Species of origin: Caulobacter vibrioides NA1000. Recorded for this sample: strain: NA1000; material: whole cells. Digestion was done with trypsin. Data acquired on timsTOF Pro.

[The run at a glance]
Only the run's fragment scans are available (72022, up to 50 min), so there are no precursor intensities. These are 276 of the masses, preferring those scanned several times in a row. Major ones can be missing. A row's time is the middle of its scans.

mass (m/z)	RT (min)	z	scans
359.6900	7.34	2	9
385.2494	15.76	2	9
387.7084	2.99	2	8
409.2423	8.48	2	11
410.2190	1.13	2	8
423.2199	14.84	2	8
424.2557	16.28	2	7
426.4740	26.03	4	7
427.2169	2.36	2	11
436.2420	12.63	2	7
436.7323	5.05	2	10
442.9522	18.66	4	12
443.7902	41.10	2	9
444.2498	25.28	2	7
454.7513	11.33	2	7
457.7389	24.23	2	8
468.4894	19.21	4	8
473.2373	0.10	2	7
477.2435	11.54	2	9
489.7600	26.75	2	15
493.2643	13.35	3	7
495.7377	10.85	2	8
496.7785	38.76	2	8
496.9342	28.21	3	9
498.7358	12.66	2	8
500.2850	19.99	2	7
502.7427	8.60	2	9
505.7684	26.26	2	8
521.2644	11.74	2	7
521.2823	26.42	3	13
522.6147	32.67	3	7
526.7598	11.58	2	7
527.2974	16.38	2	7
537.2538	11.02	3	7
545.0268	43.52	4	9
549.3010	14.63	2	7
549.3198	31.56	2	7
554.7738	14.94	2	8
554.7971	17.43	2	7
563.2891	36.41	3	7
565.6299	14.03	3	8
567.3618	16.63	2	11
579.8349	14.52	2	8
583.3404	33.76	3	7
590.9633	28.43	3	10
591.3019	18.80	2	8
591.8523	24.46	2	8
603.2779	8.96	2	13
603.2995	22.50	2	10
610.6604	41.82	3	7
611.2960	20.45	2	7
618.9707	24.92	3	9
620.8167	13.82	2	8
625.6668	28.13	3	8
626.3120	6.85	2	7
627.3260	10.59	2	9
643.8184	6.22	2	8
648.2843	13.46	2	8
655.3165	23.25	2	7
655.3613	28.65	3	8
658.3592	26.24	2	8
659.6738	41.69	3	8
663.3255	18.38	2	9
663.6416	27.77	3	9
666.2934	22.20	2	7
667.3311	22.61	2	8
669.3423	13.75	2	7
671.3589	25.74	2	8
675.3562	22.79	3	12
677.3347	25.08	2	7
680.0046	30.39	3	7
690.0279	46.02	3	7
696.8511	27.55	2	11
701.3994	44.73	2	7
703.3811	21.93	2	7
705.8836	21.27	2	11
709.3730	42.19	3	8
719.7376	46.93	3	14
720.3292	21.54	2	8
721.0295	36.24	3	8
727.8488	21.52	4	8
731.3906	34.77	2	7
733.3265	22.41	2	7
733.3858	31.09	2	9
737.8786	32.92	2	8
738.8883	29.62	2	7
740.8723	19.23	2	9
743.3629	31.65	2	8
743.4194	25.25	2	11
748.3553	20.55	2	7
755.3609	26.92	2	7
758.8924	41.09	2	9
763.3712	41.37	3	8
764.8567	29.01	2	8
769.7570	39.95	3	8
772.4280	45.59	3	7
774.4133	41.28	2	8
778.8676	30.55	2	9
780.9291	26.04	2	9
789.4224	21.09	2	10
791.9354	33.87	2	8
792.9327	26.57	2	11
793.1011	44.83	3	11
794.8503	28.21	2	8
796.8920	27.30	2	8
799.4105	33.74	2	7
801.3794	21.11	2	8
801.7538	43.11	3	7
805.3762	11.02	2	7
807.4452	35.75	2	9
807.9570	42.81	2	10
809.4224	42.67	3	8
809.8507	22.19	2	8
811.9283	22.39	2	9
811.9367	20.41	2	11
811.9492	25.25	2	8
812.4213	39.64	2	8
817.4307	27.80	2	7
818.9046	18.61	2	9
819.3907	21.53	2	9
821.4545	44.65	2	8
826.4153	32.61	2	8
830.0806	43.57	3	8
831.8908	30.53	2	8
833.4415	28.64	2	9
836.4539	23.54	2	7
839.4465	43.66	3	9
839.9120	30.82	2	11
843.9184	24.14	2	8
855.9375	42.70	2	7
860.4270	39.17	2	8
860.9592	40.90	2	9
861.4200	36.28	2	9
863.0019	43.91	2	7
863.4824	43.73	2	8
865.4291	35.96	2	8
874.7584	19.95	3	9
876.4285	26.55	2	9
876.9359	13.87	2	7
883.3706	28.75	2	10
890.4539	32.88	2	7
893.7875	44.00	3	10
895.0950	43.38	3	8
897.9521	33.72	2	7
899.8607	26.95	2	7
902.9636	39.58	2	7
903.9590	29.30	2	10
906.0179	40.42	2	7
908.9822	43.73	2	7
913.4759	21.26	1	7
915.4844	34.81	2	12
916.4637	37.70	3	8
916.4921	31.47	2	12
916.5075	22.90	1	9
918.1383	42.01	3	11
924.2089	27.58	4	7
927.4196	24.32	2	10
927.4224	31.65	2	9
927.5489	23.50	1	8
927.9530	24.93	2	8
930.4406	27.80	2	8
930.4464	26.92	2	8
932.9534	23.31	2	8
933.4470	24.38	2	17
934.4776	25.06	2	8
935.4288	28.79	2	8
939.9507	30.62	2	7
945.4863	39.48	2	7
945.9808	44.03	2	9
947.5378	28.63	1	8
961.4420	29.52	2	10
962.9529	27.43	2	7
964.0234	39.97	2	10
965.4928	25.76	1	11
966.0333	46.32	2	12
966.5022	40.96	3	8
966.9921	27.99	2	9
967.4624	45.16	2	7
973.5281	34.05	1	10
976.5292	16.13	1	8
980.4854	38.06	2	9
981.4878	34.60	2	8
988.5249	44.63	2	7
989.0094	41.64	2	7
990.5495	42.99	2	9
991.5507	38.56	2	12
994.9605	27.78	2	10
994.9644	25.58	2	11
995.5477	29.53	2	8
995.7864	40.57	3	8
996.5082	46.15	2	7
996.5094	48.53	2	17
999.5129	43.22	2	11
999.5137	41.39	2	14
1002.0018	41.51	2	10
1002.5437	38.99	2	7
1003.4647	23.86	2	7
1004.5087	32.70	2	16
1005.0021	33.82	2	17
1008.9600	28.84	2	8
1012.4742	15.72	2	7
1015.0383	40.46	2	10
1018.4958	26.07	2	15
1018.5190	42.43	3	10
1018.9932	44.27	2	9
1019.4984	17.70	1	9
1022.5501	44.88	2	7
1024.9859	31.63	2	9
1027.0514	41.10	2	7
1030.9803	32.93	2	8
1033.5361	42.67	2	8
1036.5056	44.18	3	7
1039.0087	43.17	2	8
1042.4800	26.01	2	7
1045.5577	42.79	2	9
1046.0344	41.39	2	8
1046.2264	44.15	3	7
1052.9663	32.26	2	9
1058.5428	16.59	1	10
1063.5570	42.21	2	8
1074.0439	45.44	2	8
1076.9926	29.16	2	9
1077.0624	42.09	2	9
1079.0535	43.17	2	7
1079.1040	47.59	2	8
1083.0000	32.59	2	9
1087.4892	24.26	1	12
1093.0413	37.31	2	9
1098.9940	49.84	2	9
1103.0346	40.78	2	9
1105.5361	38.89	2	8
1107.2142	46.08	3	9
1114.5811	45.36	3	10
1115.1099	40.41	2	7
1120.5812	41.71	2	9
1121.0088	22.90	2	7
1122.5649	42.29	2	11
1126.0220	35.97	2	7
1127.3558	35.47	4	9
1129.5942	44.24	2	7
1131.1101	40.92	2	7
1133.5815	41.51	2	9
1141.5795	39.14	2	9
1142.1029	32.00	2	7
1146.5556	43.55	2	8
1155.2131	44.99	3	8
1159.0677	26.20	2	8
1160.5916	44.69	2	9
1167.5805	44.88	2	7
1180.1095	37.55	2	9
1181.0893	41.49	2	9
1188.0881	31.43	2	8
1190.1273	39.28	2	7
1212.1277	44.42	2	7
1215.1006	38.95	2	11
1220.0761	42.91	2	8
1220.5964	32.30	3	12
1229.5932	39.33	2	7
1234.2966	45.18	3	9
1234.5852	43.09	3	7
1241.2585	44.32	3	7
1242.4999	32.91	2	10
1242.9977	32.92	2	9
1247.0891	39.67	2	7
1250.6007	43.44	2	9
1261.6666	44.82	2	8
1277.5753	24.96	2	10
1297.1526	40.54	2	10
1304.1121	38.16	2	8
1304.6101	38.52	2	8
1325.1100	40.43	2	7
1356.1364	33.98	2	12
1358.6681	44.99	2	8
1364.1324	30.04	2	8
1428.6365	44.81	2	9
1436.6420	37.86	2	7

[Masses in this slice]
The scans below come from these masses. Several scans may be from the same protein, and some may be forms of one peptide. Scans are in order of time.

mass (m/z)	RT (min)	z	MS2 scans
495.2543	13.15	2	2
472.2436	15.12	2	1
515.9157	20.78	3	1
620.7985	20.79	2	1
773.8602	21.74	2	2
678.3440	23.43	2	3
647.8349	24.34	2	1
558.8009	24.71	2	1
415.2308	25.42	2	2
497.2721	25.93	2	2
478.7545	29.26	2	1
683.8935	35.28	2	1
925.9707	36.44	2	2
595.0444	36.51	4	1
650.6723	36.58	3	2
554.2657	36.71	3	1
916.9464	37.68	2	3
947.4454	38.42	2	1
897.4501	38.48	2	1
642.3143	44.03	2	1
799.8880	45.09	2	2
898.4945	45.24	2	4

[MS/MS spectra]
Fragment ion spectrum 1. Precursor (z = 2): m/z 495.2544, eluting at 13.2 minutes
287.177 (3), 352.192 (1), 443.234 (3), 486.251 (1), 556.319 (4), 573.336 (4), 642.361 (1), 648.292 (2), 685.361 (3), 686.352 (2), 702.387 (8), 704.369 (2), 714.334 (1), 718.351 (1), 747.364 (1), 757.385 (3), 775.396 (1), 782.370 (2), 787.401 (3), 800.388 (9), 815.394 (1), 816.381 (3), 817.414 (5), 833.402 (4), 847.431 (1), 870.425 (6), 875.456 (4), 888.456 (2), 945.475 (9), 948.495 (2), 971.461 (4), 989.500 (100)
Candidates:
1) TADELRER (high)
Protein: methylmalonate-semialdehyde dehydrogenase (CoA acylating) (CCNA_02357, A0A0H3CA89)
Fragment assignments: 573.34 [y4] | 287.18 [y4 2+] | 702.39 [y5 +E] | 817.41 [y6 +D] | 888.46 [y7 +A] | 686.35 [b6] | 815.39 [b7 +E] | 443.23 [y3-NH3] | 556.32 [y4-NH3] | 685.36 [y5-NH3] | 800.39 [y6-NH3] | 486.25 [precursor-H2O 2+] | 989.50 [precursor]

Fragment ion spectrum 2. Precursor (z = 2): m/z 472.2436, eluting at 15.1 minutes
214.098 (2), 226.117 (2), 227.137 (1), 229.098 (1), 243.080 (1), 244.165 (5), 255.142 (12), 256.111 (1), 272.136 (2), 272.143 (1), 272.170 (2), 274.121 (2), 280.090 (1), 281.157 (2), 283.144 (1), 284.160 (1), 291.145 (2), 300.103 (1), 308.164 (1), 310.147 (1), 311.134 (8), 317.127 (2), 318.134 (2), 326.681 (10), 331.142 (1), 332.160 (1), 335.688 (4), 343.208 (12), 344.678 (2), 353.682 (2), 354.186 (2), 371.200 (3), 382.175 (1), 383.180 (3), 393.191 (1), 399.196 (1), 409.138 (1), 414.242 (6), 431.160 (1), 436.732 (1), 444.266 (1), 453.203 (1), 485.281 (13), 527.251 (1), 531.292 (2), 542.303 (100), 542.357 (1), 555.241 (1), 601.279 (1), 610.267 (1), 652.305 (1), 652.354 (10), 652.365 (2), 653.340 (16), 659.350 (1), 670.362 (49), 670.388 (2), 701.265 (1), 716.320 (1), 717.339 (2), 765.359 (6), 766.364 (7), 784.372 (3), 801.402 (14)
Candidates:
1) AAMQGAAAPR (high)
Protein: 2-hydroxychromene-2-carboxylate isomerase (CCNA_01229, A0A0H3C6V0)
Fragment assignments: 272.17 [y2 +PR] | 343.21 [y3 +A] | 414.24 [y4 +A] | 485.28 [y5 +A] | 542.30 [y6 +G] | 670.36 [y7 +Q] | 335.69 [y7 2+] | 801.40 [y8 +M] | 274.12 [b3 +AAM] | 601.28 [b7] | 255.14 [y2-NH3] | 653.34 [y7-NH3] | 784.37 [y8-NH3] | 256.11 [b3-H2O] | 317.13 [internal-MQG] | 331.14 [internal-AMQ]

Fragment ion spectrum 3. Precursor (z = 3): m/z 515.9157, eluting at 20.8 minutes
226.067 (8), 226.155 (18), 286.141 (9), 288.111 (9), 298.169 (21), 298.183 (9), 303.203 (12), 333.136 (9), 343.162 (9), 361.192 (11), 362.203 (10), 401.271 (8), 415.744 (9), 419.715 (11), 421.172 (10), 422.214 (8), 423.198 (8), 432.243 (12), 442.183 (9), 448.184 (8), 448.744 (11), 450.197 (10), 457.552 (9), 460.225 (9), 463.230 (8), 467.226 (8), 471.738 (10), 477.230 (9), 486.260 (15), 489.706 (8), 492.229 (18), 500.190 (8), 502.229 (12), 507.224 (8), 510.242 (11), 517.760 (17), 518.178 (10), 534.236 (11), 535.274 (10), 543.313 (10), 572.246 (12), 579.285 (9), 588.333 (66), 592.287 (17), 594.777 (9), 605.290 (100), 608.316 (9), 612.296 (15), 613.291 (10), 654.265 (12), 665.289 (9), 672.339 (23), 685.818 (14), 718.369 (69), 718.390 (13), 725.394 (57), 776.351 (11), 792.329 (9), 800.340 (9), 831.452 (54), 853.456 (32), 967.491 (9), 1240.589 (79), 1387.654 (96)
Candidates:
1) SAFGDTNQHGVEGVK (high)
Protein: methylmalonate-semialdehyde dehydrogenase (CoA acylating) (CCNA_02357, A0A0H3CA89)
Fragment assignments: 303.20 [y3 +GVK] | 432.24 [y4 +E] | 588.33 [y6 +GV] | 725.39 [y7 +H] | 853.46 [y8 +Q] | 967.49 [y9 +N] | 592.29 [y11 2+ +DT] | 1240.59 [y12 +G] | 1387.65 [y13 +F] | 685.82 [y13-NH3 2+] | 510.24 [precursor-NH3 3+] | 286.14 [internal-GVE] | 343.16 [internal-GVEG] | 421.17 [internal-FGDT] | 422.21 [internal-QHGV] | 423.20 [internal-HGVE]

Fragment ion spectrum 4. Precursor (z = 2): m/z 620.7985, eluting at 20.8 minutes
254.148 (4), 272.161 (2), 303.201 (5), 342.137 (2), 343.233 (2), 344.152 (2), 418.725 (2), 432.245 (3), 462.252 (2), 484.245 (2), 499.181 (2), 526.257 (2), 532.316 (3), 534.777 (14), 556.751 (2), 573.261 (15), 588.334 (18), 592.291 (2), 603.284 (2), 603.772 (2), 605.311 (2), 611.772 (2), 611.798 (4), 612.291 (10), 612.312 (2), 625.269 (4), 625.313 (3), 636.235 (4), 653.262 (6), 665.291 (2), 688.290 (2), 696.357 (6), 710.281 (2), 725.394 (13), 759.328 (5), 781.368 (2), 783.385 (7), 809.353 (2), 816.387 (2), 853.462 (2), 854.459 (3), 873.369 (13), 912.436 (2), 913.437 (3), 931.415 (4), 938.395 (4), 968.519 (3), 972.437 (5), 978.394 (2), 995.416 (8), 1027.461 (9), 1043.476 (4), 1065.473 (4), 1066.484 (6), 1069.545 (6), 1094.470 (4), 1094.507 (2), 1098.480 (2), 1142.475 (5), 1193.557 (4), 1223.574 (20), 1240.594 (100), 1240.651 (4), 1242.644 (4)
Against scan 3, this peptide measures about 305.14 Da lighter. Recurring here: that scan's y3, y4, y6, y7, y8 and y11 2+.
Candidates:
1) GDTNQHGVEGVK (high)
Protein: methylmalonate-semialdehyde dehydrogenase (CoA acylating) (CCNA_02357, A0A0H3CA89)
Fragment assignments: 303.20 [y3 +GVK] | 432.25 [y4 +E] | 588.33 [y6 +GV] | 725.39 [y7 +H] | 853.46 [y8 +Q] | 484.25 [y9 2+ +N] | 534.78 [y10 2+ +T] | 592.29 [y11 2+ +D] | 653.26 [b6] | 710.28 [b7 +G] | 809.35 [b8 +V] | 938.40 [b9 +E] | 995.42 [b10 +G] | 1094.47 [b11 +V] | 418.73 [y8-NH3 2+] | 526.26 [y10-NH3 2+] | 499.18 [b5-NH3] | 636.24 [b6-NH3] | 978.39 [b10-NH3] | 625.27 [a6] | 1066.48 [a11] | 611.80 [precursor-H2O 2+] | 612.29 [precursor-NH3 2+] | 1240.59 [precursor]

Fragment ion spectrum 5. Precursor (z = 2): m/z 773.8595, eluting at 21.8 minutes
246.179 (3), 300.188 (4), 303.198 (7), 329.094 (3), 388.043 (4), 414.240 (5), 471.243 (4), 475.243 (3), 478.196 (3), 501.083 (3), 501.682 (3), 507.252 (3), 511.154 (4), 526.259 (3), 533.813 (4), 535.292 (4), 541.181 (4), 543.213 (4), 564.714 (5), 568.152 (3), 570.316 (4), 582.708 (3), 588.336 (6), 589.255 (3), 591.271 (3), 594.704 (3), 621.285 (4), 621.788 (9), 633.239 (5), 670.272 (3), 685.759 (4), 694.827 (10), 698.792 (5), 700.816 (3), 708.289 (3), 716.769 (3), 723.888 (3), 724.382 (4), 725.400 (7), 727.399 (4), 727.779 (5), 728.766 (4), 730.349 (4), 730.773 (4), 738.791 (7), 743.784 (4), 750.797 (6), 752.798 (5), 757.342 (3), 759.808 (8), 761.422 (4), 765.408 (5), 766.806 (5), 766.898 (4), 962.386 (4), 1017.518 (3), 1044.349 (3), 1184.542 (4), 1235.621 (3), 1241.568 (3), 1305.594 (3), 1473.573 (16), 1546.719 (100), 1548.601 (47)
Relative to scan 3, the neutral mass is about 0.98 Da heavier. The peaks in common include that scan's y3, y6 and y7. Moved by the same mass: that scan's y12 to 1241.57.
Candidates:
1) SAFGDTNQ[Deamidated]HGVEGVK (low)
2) SAFGDTN[Deamidated]QHGVEGVK (very low)
Positional isomers that this scan does not fully resolve.
Protein: methylmalonate-semialdehyde dehydrogenase (CoA acylating) (CCNA_02357, A0A0H3CA89)
Fragment assignments (best match): 246.18 [y2 +VK] | 303.20 [y3 +G] | 588.34 [y6 +GVE] | 725.40 [y7 +H] | 1184.54 [y11] | 1241.57 [y12 +G] | 621.29 [y12 2+] | 694.83 [y13 2+ +F] | 730.35 [y14 2+ +A] | 478.20 [b5] | 700.82 [b14 2+] | 414.24 [y4-H2O] | 570.32 [y6-H2O] | 526.26 [y10-H2O 2+] | 1546.72 [precursor]

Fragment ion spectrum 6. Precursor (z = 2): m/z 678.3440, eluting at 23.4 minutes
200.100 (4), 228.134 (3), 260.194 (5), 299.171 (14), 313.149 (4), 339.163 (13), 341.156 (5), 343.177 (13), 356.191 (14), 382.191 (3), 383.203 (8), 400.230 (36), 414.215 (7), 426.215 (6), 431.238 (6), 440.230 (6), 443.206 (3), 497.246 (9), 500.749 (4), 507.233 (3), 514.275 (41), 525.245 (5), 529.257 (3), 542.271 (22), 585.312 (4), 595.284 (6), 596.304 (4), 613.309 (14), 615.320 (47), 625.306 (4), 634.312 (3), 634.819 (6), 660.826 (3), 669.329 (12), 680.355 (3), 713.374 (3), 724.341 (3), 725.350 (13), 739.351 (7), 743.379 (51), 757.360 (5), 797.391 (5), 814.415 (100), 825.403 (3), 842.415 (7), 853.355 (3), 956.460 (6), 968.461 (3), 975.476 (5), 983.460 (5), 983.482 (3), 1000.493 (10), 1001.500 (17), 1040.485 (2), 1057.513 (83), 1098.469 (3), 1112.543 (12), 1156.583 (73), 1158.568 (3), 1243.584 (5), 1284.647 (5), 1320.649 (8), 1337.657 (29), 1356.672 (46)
Candidates:
1) AQVGWAQTNPQR (high)
Protein: methylmalonate-semialdehyde dehydrogenase (CoA acylating) (CCNA_02357, A0A0H3CA89)
Fragment assignments: 400.23 [y3 +PQR] | 514.28 [y4 +N] | 615.32 [y5 +T] | 743.38 [y6 +Q] | 814.42 [y7 +A] | 1000.49 [y8 +W] | 500.75 [y8 2+] | 1057.51 [y9 +G] | 529.26 [y9 2+] | 1156.58 [y10 +V] | 1284.65 [y11 +Q] | 200.10 [b2 +AQ] | 299.17 [b3 +V] | 356.19 [b4 +G] | 542.27 [b5 +W] | 613.31 [b6 +A] | 842.42 [b8 +QT] | 956.46 [b9 +N] | 383.20 [y3-NH3] | 497.25 [y4-NH3] | 797.39 [y7-NH3] | 983.46 [y8-NH3] | 1040.49 [y9-NH3] | 634.31 [y11-NH3 2+] | 339.16 [b4-NH3] | 525.25 [b5-NH3] | 724.34 [b7-NH3] | 585.31 [a6] | 228.13 [internal-QV] | 313.15 [internal-TNP] | 343.18 [internal-VGW] | 414.22 [internal-VGWA] | 443.21 [internal-GWAQ]

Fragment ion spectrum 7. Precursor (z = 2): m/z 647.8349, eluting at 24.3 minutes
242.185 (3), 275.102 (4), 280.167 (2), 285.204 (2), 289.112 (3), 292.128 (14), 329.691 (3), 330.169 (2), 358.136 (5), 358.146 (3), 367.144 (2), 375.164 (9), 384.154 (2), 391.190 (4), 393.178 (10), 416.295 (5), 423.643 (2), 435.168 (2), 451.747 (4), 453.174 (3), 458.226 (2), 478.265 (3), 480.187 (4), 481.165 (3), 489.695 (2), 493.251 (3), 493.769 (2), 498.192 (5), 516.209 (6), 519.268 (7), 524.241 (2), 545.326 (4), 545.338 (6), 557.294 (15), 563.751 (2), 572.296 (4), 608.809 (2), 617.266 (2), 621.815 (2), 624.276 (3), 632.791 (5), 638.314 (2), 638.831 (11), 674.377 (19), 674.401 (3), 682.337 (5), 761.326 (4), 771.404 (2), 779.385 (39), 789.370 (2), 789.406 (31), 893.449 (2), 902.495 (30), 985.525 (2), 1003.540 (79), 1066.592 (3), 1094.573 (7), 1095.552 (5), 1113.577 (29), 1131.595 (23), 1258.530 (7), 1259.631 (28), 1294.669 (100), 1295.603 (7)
Candidates:
1) YQTLDEELKR (high)
Protein: Transcription elongation factor GreA (greA, B8H1V7)
Fragment assignments: 416.30 [y3 +LKR] | 545.34 [y4 +E] | 674.38 [y5 +E] | 789.41 [y6 +D] | 902.50 [y7 +L] | 451.75 [y7 2+] | 1003.54 [y8 +T] | 1131.60 [y9 +Q] | 292.13 [b2 +YQ] | 393.18 [b3 +T] | 285.20 [y2-H2O] | 771.40 [y6-H2O] | 985.53 [y8-H2O] | 493.77 [y8-NH3 2+] | 1113.58 [y9-H2O] | 557.29 [y9-H2O 2+] | 275.10 [b2-NH3] | 375.16 [b3-H2O] | 638.83 [precursor-H2O 2+] | 242.19 [internal-LK] | 458.23 [internal-QTLD]

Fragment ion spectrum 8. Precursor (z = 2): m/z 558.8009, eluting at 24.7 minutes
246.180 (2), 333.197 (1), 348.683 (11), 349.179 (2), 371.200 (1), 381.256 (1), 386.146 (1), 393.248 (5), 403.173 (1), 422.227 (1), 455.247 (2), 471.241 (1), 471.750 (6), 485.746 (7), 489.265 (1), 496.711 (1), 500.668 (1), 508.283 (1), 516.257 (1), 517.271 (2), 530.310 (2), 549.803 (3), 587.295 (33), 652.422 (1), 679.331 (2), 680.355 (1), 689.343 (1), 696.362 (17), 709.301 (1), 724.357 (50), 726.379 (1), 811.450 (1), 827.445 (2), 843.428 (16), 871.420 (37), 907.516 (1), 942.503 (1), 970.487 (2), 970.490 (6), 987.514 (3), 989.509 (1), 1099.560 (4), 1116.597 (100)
Candidates:
1) MRDIAHFVK (high)
Protein: methylmalonate-semialdehyde dehydrogenase (CoA acylating) (CCNA_02357, A0A0H3CA89)
Fragment assignments: 246.18 [y2 +VK] | 393.25 [y3 +F] | 530.31 [y4 +H] | 403.17 [b3 +MRD] | 516.26 [b4 +I] | 587.30 [b5 +A] | 724.36 [b6 +H] | 871.42 [b7 +F] | 970.49 [b8 +V] | 485.75 [b8 2+] | 811.45 [y7-H2O] | 386.15 [b3-NH3] | 696.36 [a6] | 843.43 [a7] | 549.80 [precursor-H2O 2+] | 1116.60 [precursor]

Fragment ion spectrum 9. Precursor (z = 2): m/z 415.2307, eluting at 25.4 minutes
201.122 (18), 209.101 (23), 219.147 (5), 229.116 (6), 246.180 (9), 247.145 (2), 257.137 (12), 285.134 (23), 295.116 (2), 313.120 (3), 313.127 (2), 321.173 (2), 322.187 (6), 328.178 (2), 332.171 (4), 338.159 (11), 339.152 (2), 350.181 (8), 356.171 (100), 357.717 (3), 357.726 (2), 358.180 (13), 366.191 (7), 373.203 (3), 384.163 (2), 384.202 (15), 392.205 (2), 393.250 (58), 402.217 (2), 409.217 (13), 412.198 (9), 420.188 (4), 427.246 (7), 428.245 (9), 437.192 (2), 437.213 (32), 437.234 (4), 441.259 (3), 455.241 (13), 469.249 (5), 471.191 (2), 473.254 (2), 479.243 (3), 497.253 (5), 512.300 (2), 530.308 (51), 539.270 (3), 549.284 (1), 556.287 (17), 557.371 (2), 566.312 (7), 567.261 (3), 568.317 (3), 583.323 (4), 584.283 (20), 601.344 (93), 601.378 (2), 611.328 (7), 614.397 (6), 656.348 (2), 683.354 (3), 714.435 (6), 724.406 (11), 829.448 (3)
Against scan 8, this peptide measures about 287.14 Da lighter. Shared peaks include that scan's y2, y3 and y4. Moved by the same mass: scan 8's b4 to 229.12 (b2 here), b6 to 437.21 (b4 here), b7 to 584.28 (b5 here), b8 to 683.35 (b6 here).
Candidates:
1) DIAHFVK (high)
Protein: methylmalonate-semialdehyde dehydrogenase (CoA acylating) (CCNA_02357, A0A0H3CA89)
Fragment assignments: 246.18 [y2 +VK] | 393.25 [y3 +F] | 530.31 [y4 +H] | 601.34 [y5 +A] | 714.44 [y6 +I] | 357.72 [y6 2+] | 229.12 [b2 +DI] | 437.21 [b4 +AH] | 584.28 [b5 +F] | 683.35 [b6 +V] | 512.30 [y4-H2O] | 201.12 [a2] | 409.22 [a4] | 556.29 [a5] | 209.10 [internal-AH] | 219.15 [internal-FV-CO] | 247.15 [internal-FV] | 285.13 [internal-HF] | 322.19 [internal-IAH] | 356.17 [internal-AHF] | 384.20 [internal-HFV] | 455.24 [internal-AHFV]

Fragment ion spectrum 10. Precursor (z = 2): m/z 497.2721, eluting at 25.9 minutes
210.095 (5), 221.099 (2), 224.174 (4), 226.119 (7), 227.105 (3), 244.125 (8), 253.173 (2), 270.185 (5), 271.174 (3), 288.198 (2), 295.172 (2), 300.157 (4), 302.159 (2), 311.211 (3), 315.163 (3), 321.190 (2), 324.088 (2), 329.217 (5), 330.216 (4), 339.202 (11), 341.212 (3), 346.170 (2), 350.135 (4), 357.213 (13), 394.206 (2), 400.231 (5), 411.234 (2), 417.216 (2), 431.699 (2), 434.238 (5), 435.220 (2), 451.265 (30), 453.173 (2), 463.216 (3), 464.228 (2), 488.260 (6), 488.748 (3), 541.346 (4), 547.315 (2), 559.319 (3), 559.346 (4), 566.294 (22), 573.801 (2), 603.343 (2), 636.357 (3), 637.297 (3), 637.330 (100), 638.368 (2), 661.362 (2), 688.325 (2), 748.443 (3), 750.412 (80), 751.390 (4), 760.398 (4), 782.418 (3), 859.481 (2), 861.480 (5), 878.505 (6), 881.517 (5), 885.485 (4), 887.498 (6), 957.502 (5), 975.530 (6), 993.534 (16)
Candidates:
1) DKIADYIR (high)
Protein: methylmalonate-semialdehyde dehydrogenase (CoA acylating) (CCNA_02357, A0A0H3CA89)
Fragment assignments: 288.20 [y2 +IR] | 451.27 [y3 +Y] | 566.29 [y4 +D] | 637.33 [y5 +A] | 750.41 [y6 +I] | 878.51 [y7 +K] | 244.13 [b2 +DK] | 357.21 [b3 +I] | 271.17 [y2-NH3] | 434.24 [y3-NH3] | 861.48 [y7-NH3] | 226.12 [b2-H2O] | 227.11 [b2-NH3] | 339.20 [b3-H2O] | 688.33 [b6-H2O] | 329.22 [a3] | 488.26 [precursor-H2O 2+] | 993.53 [precursor] | 300.16 [internal-IAD] | 350.14 [internal-ADY] | 463.22 [internal-IADY]

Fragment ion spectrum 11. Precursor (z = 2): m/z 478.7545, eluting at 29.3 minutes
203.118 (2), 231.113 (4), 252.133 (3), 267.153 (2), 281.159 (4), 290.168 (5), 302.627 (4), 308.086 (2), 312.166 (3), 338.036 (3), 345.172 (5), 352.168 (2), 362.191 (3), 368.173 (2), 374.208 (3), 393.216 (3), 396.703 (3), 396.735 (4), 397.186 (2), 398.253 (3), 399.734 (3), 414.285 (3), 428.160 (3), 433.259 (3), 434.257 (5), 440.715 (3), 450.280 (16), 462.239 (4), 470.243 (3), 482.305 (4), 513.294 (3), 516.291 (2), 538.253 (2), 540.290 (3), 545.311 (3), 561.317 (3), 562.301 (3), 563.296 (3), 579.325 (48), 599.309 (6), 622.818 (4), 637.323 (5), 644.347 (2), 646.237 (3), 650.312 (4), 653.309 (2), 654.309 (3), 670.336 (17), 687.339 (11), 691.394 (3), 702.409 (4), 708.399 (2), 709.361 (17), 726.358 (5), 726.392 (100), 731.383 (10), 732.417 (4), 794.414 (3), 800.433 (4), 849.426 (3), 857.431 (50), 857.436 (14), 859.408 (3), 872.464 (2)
Candidates:
1) VMFEFKR (fairly high)
Protein: methylmalonate-semialdehyde dehydrogenase (CoA acylating) (CCNA_02357, A0A0H3CA89)
Fragment assignments: 450.28 [y3 +FKR] | 579.33 [y4 +E] | 290.17 [y4 2+] | 726.39 [y5 +F] | 857.44 [y6 +M] | 231.11 [b2 +VM] | 433.26 [y3-NH3] | 561.32 [y4-H2O] | 562.30 [y4-NH3] | 281.16 [y4-H2O 2+] | 709.36 [y5-NH3] | 203.12 [a2] | 470.24 [precursor-NH3 2+]

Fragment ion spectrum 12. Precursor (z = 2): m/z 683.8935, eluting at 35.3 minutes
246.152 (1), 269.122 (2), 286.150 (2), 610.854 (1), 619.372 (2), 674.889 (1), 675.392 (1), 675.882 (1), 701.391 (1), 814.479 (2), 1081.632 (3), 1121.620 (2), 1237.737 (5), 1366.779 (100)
Candidates:
1) ERPAVIAAIAEAR (fairly high)
Protein: Transcription elongation factor GreA (greA, B8H1V7)
Fragment assignments: 246.15 [y2 +AR] | 701.39 [y7] | 814.48 [y8 +I] | 1081.63 [y11 +PAV] | 1237.74 [y12 +R] | 619.37 [y12 2+] | 286.15 [b2 +ER] | 1121.62 [b11] | 610.85 [y12-NH3 2+] | 269.12 [b2-NH3] | 674.89 [precursor-H2O 2+] | 675.39 [precursor-NH3 2+] | 1366.78 [precursor]

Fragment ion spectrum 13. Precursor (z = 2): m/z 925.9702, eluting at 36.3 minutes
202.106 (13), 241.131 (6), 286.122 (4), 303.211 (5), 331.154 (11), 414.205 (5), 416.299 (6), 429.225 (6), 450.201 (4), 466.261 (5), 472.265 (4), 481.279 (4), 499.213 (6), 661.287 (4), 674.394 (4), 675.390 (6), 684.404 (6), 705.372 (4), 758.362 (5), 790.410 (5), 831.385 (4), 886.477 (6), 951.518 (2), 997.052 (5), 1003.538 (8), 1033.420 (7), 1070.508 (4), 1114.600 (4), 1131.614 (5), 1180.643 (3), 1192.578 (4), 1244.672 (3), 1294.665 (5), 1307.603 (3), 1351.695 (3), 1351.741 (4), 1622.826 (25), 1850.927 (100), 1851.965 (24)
Against scan 7, this peptide measures about 556.27 Da heavier. Shared peaks include scan 7's y3, y8 and y9.
Candidates:
1) PMTVAGYQTLDEELKR (high)
Protein: Transcription elongation factor GreA (greA, B8H1V7)
Fragment assignments: 303.21 [y2 +KR] | 416.30 [y3 +L] | 674.39 [y5 +EE] | 1003.54 [y8 +TLD] | 1131.61 [y9 +Q] | 1294.67 [y10 +Y] | 1351.70 [y11 +G] | 1622.83 [y14 +TVA] | 831.39 [b8-NH3] | 1850.93 [precursor]

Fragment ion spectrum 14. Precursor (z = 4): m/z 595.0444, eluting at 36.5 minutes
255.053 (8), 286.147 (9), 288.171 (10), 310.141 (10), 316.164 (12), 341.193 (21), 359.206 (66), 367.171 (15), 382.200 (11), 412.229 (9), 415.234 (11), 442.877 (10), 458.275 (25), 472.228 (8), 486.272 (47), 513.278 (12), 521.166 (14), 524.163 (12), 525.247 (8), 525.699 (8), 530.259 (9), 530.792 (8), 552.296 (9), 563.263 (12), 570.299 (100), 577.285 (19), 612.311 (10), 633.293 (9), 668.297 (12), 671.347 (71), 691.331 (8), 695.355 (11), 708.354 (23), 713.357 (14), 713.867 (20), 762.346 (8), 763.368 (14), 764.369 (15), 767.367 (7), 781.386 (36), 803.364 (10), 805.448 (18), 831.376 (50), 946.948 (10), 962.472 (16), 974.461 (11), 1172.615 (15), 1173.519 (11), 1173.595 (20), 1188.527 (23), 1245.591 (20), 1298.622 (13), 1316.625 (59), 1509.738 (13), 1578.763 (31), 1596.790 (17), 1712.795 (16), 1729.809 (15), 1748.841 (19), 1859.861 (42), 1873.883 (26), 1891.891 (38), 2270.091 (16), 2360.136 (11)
Candidates:
1) AVS[Dehydrated]FVGSSDIAHYVYQTGTAHGK (medium)
2) AVSFVGS[Dehydrated]SDIAHYVYQTGTAHGK (very low)
Positional isomers that this scan does not fully resolve.
Protein: methylmalonate-semialdehyde dehydrogenase (CoA acylating) (CCNA_02357, A0A0H3CA89), if the peptide is right
Fragment assignments (best match): 341.19 [y3 +HGK] | 412.23 [y4 +A] | 513.28 [y5 +T] | 570.30 [y6 +G] | 671.35 [y7 +T] | 962.47 [y9 +YQ] | 1891.89 [y18] | 713.36 [y20 3+ +FV] | 486.27 [b5] | 577.29 [b12 2+] | 1316.63 [b13 +Y] | 708.35 [b14 2+ +V] | 1578.76 [b15 +Y] | 552.30 [y6-H2O] | 781.39 [y8-H2O] | 1873.88 [y18-H2O] | 612.31 [b7-H2O] | 1298.62 [b13-H2O] | 974.46 [b19-H2O 2+] | 458.28 [a5] | 316.16 [internal-VS[Dehydrated]F] | 367.17 [internal-GTAH] | 415.23 [internal-VS[Dehydrated]FV] | 563.26 [internal-HYVY]

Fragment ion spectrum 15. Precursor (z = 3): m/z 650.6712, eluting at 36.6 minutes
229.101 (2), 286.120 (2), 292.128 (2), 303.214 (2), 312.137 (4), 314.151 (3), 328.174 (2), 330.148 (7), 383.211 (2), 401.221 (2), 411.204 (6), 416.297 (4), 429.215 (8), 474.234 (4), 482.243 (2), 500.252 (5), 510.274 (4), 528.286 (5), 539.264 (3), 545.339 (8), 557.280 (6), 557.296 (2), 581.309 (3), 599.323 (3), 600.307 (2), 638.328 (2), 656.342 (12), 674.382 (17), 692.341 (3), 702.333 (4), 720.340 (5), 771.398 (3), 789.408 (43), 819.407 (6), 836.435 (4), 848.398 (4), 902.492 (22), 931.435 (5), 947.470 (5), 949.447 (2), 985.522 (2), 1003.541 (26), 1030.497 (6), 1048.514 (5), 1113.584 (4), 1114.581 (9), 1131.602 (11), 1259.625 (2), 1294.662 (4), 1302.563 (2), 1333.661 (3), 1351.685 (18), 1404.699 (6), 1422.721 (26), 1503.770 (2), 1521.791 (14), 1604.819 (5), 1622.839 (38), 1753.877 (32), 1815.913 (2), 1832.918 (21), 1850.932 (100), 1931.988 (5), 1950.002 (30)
Relative to scan 13, the neutral mass is about 99.07 Da heavier. Shared peaks include that scan's y2, y3, y5, y8, y9, y10, y11 and y14.
Candidates:
1) VPMTVAGYQTLDEELKR (high)
Protein: Transcription elongation factor GreA (greA, B8H1V7)
Fragment assignments: 303.21 [y2 +KR] | 416.30 [y3 +L] | 545.34 [y4 +E] | 674.38 [y5 +E] | 789.41 [y6 +D] | 902.49 [y7 +L] | 1003.54 [y8 +T] | 1131.60 [y9 +Q] | 1294.66 [y10 +Y] | 1351.69 [y11 +G] | 1422.72 [y12 +A] | 1521.79 [y13 +V] | 1622.84 [y14 +T] | 1753.88 [y15 +M] | 1850.93 [y16 +P] | 429.22 [b4] | 528.29 [b5 +V] | 599.32 [b6 +A] | 656.34 [b7 +G] | 819.41 [b8 +Y] | 947.47 [b9 +Q] | 1048.51 [b10 +T] | 771.40 [y6-H2O] | 985.52 [y8-H2O] | 1113.58 [y9-H2O] | 1114.58 [y9-NH3] | 557.30 [y9-H2O 2+] | 1333.66 [y11-H2O] | 1404.70 [y12-H2O] | 1503.77 [y13-H2O] | 1604.82 [y14-H2O] | 1832.92 [y16-H2O] | 411.20 [b4-H2O] | 510.27 [b5-H2O] | 581.31 [b6-H2O] | 638.33 [b7-H2O] | 1030.50 [b10-H2O] | 401.22 [a4] | 1950.00 [precursor] | 229.10 [internal-PM] | 292.13 [internal-YQ] | 312.14 [internal-PMT-H2O] | 330.15 [internal-PMT] | 500.25 [internal-PMTVA]

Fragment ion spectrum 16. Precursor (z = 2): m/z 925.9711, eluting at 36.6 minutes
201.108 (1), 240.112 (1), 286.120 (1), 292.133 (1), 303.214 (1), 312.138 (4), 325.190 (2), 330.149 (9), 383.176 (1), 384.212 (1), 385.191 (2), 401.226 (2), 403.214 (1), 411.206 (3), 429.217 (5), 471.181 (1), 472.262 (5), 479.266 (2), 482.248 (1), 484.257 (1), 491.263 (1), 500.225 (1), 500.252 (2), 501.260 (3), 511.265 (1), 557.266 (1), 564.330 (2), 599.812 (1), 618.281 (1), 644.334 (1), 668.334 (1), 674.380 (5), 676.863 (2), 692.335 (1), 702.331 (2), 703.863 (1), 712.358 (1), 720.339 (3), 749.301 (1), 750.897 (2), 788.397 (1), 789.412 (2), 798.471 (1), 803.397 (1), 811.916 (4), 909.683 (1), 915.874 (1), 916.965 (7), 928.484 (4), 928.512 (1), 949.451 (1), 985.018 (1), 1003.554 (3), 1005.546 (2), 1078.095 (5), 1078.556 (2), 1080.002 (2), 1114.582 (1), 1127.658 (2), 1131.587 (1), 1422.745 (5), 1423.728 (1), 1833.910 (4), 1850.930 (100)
Same precursor as scan 13 and at about the same time. The peaks in common include scan 13's y2, y5 and y8.
Candidates:
1) PMTVAGYQTLDEELKR (high)
Protein: Transcription elongation factor GreA (greA, B8H1V7)
Fragment assignments: 303.21 [y2 +KR] | 674.38 [y5 +EEL] | 789.41 [y6 +D] | 1003.55 [y8 +TL] | 1131.59 [y9 +Q] | 1422.75 [y12 +AGY] | 811.92 [y14 2+ +TV] | 330.15 [b3 +PMT] | 429.22 [b4 +V] | 500.25 [b5 +A] | 557.27 [b6 +G] | 720.34 [b7 +Y] | 949.45 [b9 +QT] | 1114.58 [y9-NH3] | 803.40 [y14-NH3 2+] | 312.14 [b3-H2O] | 411.21 [b4-H2O] | 482.25 [b5-H2O] | 702.33 [b7-H2O] | 201.11 [a2] | 472.26 [a5] | 916.97 [precursor-H2O 2+] | 1850.93 [precursor]

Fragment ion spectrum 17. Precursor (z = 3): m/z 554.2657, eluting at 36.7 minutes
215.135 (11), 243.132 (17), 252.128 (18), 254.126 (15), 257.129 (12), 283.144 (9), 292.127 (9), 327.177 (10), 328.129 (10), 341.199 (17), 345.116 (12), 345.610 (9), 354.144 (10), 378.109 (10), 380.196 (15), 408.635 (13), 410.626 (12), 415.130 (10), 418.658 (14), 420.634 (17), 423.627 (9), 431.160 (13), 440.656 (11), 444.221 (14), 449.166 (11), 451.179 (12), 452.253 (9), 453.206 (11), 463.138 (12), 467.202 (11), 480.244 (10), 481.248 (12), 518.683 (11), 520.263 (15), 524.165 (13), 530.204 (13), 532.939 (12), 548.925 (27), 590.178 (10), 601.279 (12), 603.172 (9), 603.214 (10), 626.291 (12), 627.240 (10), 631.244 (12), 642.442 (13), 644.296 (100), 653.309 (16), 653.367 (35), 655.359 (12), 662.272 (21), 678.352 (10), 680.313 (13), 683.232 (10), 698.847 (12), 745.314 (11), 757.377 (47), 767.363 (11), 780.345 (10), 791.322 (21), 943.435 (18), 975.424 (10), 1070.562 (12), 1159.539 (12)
Candidates:
1) DM[Oxidation]NTLAEILSSEHGK (fairly high)
Protein: methylmalonate-semialdehyde dehydrogenase (CoA acylating) (CCNA_02357, A0A0H3CA89)
Fragment assignments: 341.20 [y3 +HGK] | 644.30 [y6 +SSE] | 757.38 [y7 +L] | 1070.56 [y10 +AEI] | 662.27 [b6] | 791.32 [b7 +E] | 453.21 [y4-NH3] | 626.29 [y6-H2O]

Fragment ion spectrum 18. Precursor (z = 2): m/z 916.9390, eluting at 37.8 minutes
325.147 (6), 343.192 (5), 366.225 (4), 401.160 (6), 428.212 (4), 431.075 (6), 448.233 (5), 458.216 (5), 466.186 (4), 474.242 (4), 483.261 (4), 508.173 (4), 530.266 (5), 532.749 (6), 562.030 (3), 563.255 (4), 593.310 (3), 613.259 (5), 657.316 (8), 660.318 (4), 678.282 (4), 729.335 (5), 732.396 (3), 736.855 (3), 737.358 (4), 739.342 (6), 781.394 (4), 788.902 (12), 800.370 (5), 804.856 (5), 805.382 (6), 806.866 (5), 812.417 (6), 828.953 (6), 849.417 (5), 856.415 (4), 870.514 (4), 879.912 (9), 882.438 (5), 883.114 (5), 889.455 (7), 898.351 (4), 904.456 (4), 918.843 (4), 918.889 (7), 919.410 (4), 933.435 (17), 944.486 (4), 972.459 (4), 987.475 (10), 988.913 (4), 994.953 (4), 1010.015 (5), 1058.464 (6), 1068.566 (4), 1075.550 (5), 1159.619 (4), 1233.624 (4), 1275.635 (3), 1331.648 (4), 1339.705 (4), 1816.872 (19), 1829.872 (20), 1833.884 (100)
Candidates:
1) AGLTDAQTAAALADDSWR (fairly high)
Protein: 2-hydroxychromene-2-carboxylate isomerase (CCNA_01229, A0A0H3C6V0)
Fragment assignments: 448.23 [y3 +SWR] | 563.26 [y4 +D] | 678.28 [y5 +D] | 933.44 [y8 +ALA] | 343.19 [b4] | 458.22 [b5 +D] | 657.32 [b7 +AQ] | 882.44 [b10-H2O]

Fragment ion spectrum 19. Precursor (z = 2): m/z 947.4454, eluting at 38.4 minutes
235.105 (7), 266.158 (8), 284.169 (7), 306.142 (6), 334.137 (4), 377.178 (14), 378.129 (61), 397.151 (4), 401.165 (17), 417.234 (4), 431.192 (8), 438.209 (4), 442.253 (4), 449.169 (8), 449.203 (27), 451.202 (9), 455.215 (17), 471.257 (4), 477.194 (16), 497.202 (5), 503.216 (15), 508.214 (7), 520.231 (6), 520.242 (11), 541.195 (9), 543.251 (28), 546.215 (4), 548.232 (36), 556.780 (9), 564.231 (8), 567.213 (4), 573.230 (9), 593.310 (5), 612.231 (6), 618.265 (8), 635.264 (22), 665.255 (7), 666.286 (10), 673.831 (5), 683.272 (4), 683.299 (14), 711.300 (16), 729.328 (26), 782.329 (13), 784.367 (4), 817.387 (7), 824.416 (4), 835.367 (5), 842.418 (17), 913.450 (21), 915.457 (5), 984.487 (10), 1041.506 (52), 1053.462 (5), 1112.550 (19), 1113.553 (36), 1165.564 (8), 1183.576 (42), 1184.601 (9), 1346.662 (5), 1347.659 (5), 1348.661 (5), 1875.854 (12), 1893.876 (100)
Candidates:
1) FDDVAYAAGAALWSGDHK (high)
Protein: 2-hydroxychromene-2-carboxylate isomerase (CCNA_01229, A0A0H3C6V0)
Fragment assignments: 284.17 [y2 +HK] | 543.25 [y5 +SGD] | 729.33 [y6 +W] | 842.42 [y7 +L] | 913.45 [y8 +A] | 984.49 [y9 +A] | 1041.51 [y10 +G] | 1112.55 [y11 +A] | 556.78 [y11 2+] | 1183.58 [y12 +A] | 1346.66 [y13 +Y] | 673.83 [y13 2+] | 378.13 [b3 +FDD] | 477.19 [b4 +V] | 548.23 [b5 +A] | 711.30 [b6 +Y] | 782.33 [b7 +A] | 1165.56 [b12] | 266.16 [y2-H2O] | 438.21 [y4-H2O] | 824.42 [y7-H2O] | 835.37 [b8-H2O] | 235.11 [a2] | 449.20 [a4] | 520.24 [a5] | 683.30 [a6] | 1893.88 [precursor] | 306.14 [internal-AYA] | 401.17 [internal-DDVA] | 1347.66 [y13 iso1] | 1348.66 [y13 iso2]

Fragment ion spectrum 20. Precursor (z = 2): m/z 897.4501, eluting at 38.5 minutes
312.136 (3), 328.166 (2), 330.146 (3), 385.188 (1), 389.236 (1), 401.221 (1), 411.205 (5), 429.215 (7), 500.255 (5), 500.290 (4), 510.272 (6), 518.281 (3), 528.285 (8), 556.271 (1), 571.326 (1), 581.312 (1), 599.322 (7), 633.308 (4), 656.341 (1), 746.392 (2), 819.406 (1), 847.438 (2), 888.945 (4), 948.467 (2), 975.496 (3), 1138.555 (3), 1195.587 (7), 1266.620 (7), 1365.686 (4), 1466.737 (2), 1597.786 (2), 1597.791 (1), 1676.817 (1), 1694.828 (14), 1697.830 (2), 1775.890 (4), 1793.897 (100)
Compared with scan 15, this peptide measures about 156.11 Da lighter. The peaks in common include scan 15's b4, b5, b6, b7 and b8. Moved by the same mass: scan 15's y4 to 389.24 (y3 here), y5 to 518.28 (y4 here), y6 to 633.31 (y5 here), y7 to 746.39 (y6 here), y8 to 847.44 (y7 here).
Candidates:
1) VPMTVAGYQTLDEELK (high)
Protein: Transcription elongation factor GreA (greA, B8H1V7)
Fragment assignments: 389.24 [y3 +ELK] | 518.28 [y4 +E] | 633.31 [y5 +D] | 746.39 [y6 +L] | 847.44 [y7 +T] | 975.50 [y8 +Q] | 1138.56 [y9 +Y] | 1195.59 [y10 +G] | 1266.62 [y11 +A] | 1365.69 [y12 +V] | 1466.74 [y13 +T] | 1597.79 [y14 +M] | 1694.83 [y15 +P] | 328.17 [b3 +VPM] | 429.22 [b4 +T] | 528.29 [b5 +V] | 599.32 [b6 +A] | 656.34 [b7 +G] | 819.41 [b8 +Y] | 1676.82 [y15-H2O] | 411.21 [b4-H2O] | 510.27 [b5-H2O] | 581.31 [b6-H2O] | 401.22 [a4] | 500.29 [a5] | 571.33 [a6] | 888.95 [precursor-NH3 2+] | 1793.90 [precursor] | 312.14 [internal-PMT-H2O] | 330.15 [internal-PMT] | 500.26 [internal-PMTVA]

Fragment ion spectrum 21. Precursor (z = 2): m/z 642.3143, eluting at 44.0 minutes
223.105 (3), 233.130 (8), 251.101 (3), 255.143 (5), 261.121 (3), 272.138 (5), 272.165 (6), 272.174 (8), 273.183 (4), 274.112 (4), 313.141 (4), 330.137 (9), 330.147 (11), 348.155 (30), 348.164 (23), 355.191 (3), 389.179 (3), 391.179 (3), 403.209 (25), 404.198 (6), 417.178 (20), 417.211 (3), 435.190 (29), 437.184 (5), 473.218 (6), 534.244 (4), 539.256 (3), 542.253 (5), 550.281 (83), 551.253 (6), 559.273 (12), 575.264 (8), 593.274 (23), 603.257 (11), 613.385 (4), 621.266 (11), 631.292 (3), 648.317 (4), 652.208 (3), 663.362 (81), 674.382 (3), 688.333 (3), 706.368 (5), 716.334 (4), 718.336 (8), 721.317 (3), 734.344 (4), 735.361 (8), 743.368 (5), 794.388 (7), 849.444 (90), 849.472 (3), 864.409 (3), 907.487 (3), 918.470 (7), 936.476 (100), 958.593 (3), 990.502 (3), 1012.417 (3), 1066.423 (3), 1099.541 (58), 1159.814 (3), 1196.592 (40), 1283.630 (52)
Candidates:
1) SPYSWLFMPR (high)
Protein: 2-hydroxychromene-2-carboxylate isomerase (CCNA_01229, A0A0H3C6V0)
Fragment assignments: 272.17 [y2 +PR] | 403.21 [y3 +M] | 550.28 [y4 +F] | 663.36 [y5 +L] | 849.44 [y6 +W] | 936.48 [y7 +S] | 1099.54 [y8 +Y] | 1196.59 [y9 +P] | 348.16 [b3 +SPY] | 435.19 [b4 +S] | 621.27 [b5 +W] | 734.34 [b6 +L] | 255.14 [y2-NH3] | 918.47 [y7-H2O] | 330.15 [b3-H2O] | 417.18 [b4-H2O] | 603.26 [b5-H2O] | 716.33 [b6-H2O] | 593.27 [a5] | 1283.63 [precursor] | 251.10 [internal-YS] | 437.18 [internal-YSW] | 794.39 [internal-PYSWLF]

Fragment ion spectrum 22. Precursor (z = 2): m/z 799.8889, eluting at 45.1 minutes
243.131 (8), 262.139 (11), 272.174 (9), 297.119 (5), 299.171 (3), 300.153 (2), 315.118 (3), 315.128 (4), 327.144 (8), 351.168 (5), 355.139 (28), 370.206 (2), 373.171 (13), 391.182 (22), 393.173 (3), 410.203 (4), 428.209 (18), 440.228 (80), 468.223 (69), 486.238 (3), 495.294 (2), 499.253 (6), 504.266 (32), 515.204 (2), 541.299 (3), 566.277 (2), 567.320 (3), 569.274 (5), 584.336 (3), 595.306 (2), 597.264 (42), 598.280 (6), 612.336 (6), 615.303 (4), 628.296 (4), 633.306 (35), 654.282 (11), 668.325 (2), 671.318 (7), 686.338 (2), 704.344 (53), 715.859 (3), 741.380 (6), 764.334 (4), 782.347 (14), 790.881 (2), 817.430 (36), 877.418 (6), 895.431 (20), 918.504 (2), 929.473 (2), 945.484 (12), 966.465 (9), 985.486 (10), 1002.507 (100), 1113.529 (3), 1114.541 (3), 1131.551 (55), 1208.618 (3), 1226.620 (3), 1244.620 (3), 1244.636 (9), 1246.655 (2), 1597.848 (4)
Candidates:
1) [Gln->pyro-Glu]-QGWIEGQIAEIEDK (high)
Protein: Transcription elongation factor GreA (greA, B8H1V7)
Fragment assignments: 262.14 [y2 +DK] | 391.18 [y3 +E] | 504.27 [y4 +I] | 633.31 [y5 +E] | 704.34 [y6 +A] | 817.43 [y7 +I] | 945.48 [y8 +Q] | 1002.51 [y9 +G] | 1131.55 [y10 +E] | 566.28 [y10 2+] | 1244.64 [y11 +I] | 715.86 [y12 2+ +W] | 355.14 [b3 +[Gln->pyro-Glu]-QGW] | 468.22 [b4 +I] | 597.26 [b5 +E] | 654.28 [b6 +G] | 782.35 [b7 +Q] | 895.43 [b8 +I] | 966.47 [b9 +A] | 373.17 [y3-H2O] | 615.30 [y5-H2O] | 686.34 [y6-H2O] | 985.49 [y9-NH3] | 1113.53 [y10-H2O] | 1226.62 [y11-H2O] | 764.33 [b7-H2O] | 877.42 [b8-H2O] | 327.14 [a3] | 440.23 [a4] | 569.27 [a5] | 790.88 [precursor-H2O 2+] | 297.12 [internal-EGQ-H2O] | 299.17 [internal-GQI] | 300.15 [internal-IEG] | 315.13 [internal-EGQ] | 370.21 [internal-GQIA] | 1114.54 [y10-H2O iso1]

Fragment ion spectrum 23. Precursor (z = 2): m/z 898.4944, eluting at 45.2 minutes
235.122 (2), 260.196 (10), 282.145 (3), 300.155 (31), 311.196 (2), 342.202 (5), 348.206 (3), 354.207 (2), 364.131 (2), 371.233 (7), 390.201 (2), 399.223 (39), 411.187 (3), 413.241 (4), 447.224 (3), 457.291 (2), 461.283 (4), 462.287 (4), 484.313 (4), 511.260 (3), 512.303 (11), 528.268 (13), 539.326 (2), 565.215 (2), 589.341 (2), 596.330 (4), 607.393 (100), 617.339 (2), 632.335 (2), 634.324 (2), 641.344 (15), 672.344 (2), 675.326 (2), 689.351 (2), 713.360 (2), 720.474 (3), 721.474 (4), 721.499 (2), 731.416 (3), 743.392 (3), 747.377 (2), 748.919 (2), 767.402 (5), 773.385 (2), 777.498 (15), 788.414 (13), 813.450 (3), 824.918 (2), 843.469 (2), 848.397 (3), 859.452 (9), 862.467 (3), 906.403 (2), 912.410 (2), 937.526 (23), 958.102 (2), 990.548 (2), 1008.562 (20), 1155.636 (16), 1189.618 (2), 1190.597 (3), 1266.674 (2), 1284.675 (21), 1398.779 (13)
Candidates:
1) GLEVIEFAC[Carbamidomethyl]GIPHILK (high)
Protein: methylmalonate-semialdehyde dehydrogenase (CoA acylating) (CCNA_02357, A0A0H3CA89)
Fragment assignments: 260.20 [y2 +LK] | 607.39 [y5 +PHI] | 720.47 [y6 +I] | 777.50 [y7 +G] | 937.53 [y8 +C[Carbamidomethyl]] | 1008.56 [y9 +A] | 1155.64 [y10 +F] | 1284.68 [y11 +E] | 748.92 [y13 2+ +VI] | 300.16 [b3 +GLE] | 399.22 [b4 +V] | 512.30 [b5 +I] | 641.34 [b6 +E] | 788.41 [b7 +F] | 859.45 [b8 +A] | 1266.67 [y11-H2O] | 634.32 [y11-NH3 2+] | 282.15 [b3-H2O] | 484.31 [a5] | 342.20 [internal-LEV] | 390.20 [internal-IEF] | 461.28 [internal-IPHI]

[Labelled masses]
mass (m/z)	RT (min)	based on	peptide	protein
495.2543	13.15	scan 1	TADELRER	methylmalonate-semialdehyde dehydrogenase (CoA acylating) (A0A0H3CA89)
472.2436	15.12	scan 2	AAMQGAAAPR	2-hydroxychromene-2-carboxylate isomerase (A0A0H3C6V0)
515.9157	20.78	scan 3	SAFGDTNQHGVEGVK	methylmalonate-semialdehyde dehydrogenase (CoA acylating) (A0A0H3CA89)
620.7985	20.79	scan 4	GDTNQHGVEGVK	methylmalonate-semialdehyde dehydrogenase (CoA acylating) (A0A0H3CA89)
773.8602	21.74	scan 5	SAFGDTNQ[Deamidated]HGVEGVK (site uncertain)	methylmalonate-semialdehyde dehydrogenase (CoA acylating) (A0A0H3CA89)
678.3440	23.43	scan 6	AQVGWAQTNPQR	methylmalonate-semialdehyde dehydrogenase (CoA acylating) (A0A0H3CA89)
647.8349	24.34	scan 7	YQTLDEELKR	greA
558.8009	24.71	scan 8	MRDIAHFVK	methylmalonate-semialdehyde dehydrogenase (CoA acylating) (A0A0H3CA89)
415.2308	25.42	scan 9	DIAHFVK	methylmalonate-semialdehyde dehydrogenase (CoA acylating) (A0A0H3CA89)
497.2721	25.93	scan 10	DKIADYIR	methylmalonate-semialdehyde dehydrogenase (CoA acylating) (A0A0H3CA89)
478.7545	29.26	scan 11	VMFEFKR	methylmalonate-semialdehyde dehydrogenase (CoA acylating) (A0A0H3CA89)
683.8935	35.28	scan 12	ERPAVIAAIAEAR	greA
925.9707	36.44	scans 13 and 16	PMTVAGYQTLDEELKR	greA
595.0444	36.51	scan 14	AVS[Dehydrated]FVGSSDIAHYVYQTGTAHGK (uncertain)	methylmalonate-semialdehyde dehydrogenase (CoA acylating) (A0A0H3CA89), if the peptide is right
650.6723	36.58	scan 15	VPMTVAGYQTLDEELKR	greA
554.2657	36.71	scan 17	DM[Oxidation]NTLAEILSSEHGK	methylmalonate-semialdehyde dehydrogenase (CoA acylating) (A0A0H3CA89)
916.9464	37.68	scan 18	AGLTDAQTAAALADDSWR	2-hydroxychromene-2-carboxylate isomerase (A0A0H3C6V0)
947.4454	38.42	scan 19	FDDVAYAAGAALWSGDHK	2-hydroxychromene-2-carboxylate isomerase (A0A0H3C6V0)
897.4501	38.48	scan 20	VPMTVAGYQTLDEELK	greA
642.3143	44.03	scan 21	SPYSWLFMPR	2-hydroxychromene-2-carboxylate isomerase (A0A0H3C6V0)
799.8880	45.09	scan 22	[Gln->pyro-Glu]-QGWIEGQIAEIEDK	greA
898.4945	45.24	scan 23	GLEVIEFAC[Carbamidomethyl]GIPHILK	methylmalonate-semialdehyde dehydrogenase (CoA acylating) (A0A0H3CA89)

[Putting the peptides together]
- Scans 1, 3, 4, 5, 6, 8, 9, 10, 11, 17 and 23: 10 peptides of methylmalonate-semialdehyde dehydrogenase (CoA acylating) (CCNA_02357, A0A0H3CA89). These scans cover residues 1-9, 53-64, 68-74, 79-93, 105-120, 294-301, 331-338 and 456-470 of its 498 residues. Scan 14 may belong here too.
- Scans 2, 18, 19 and 21: 4 peptides of 2-hydroxychromene-2-carboxylate isomerase (CCNA_01229, A0A0H3C6V0). These scans cover residues 143-160, 260-269, 377-394 and 438-447 of its 450 residues.
- Scans 7, 12, 13, 15, 16, 20 and 22: 6 peptides of Transcription elongation factor GreA (greA, B8H1V7). These scans cover residues 4-20, 25-37 and 55-68 of its 157 residues.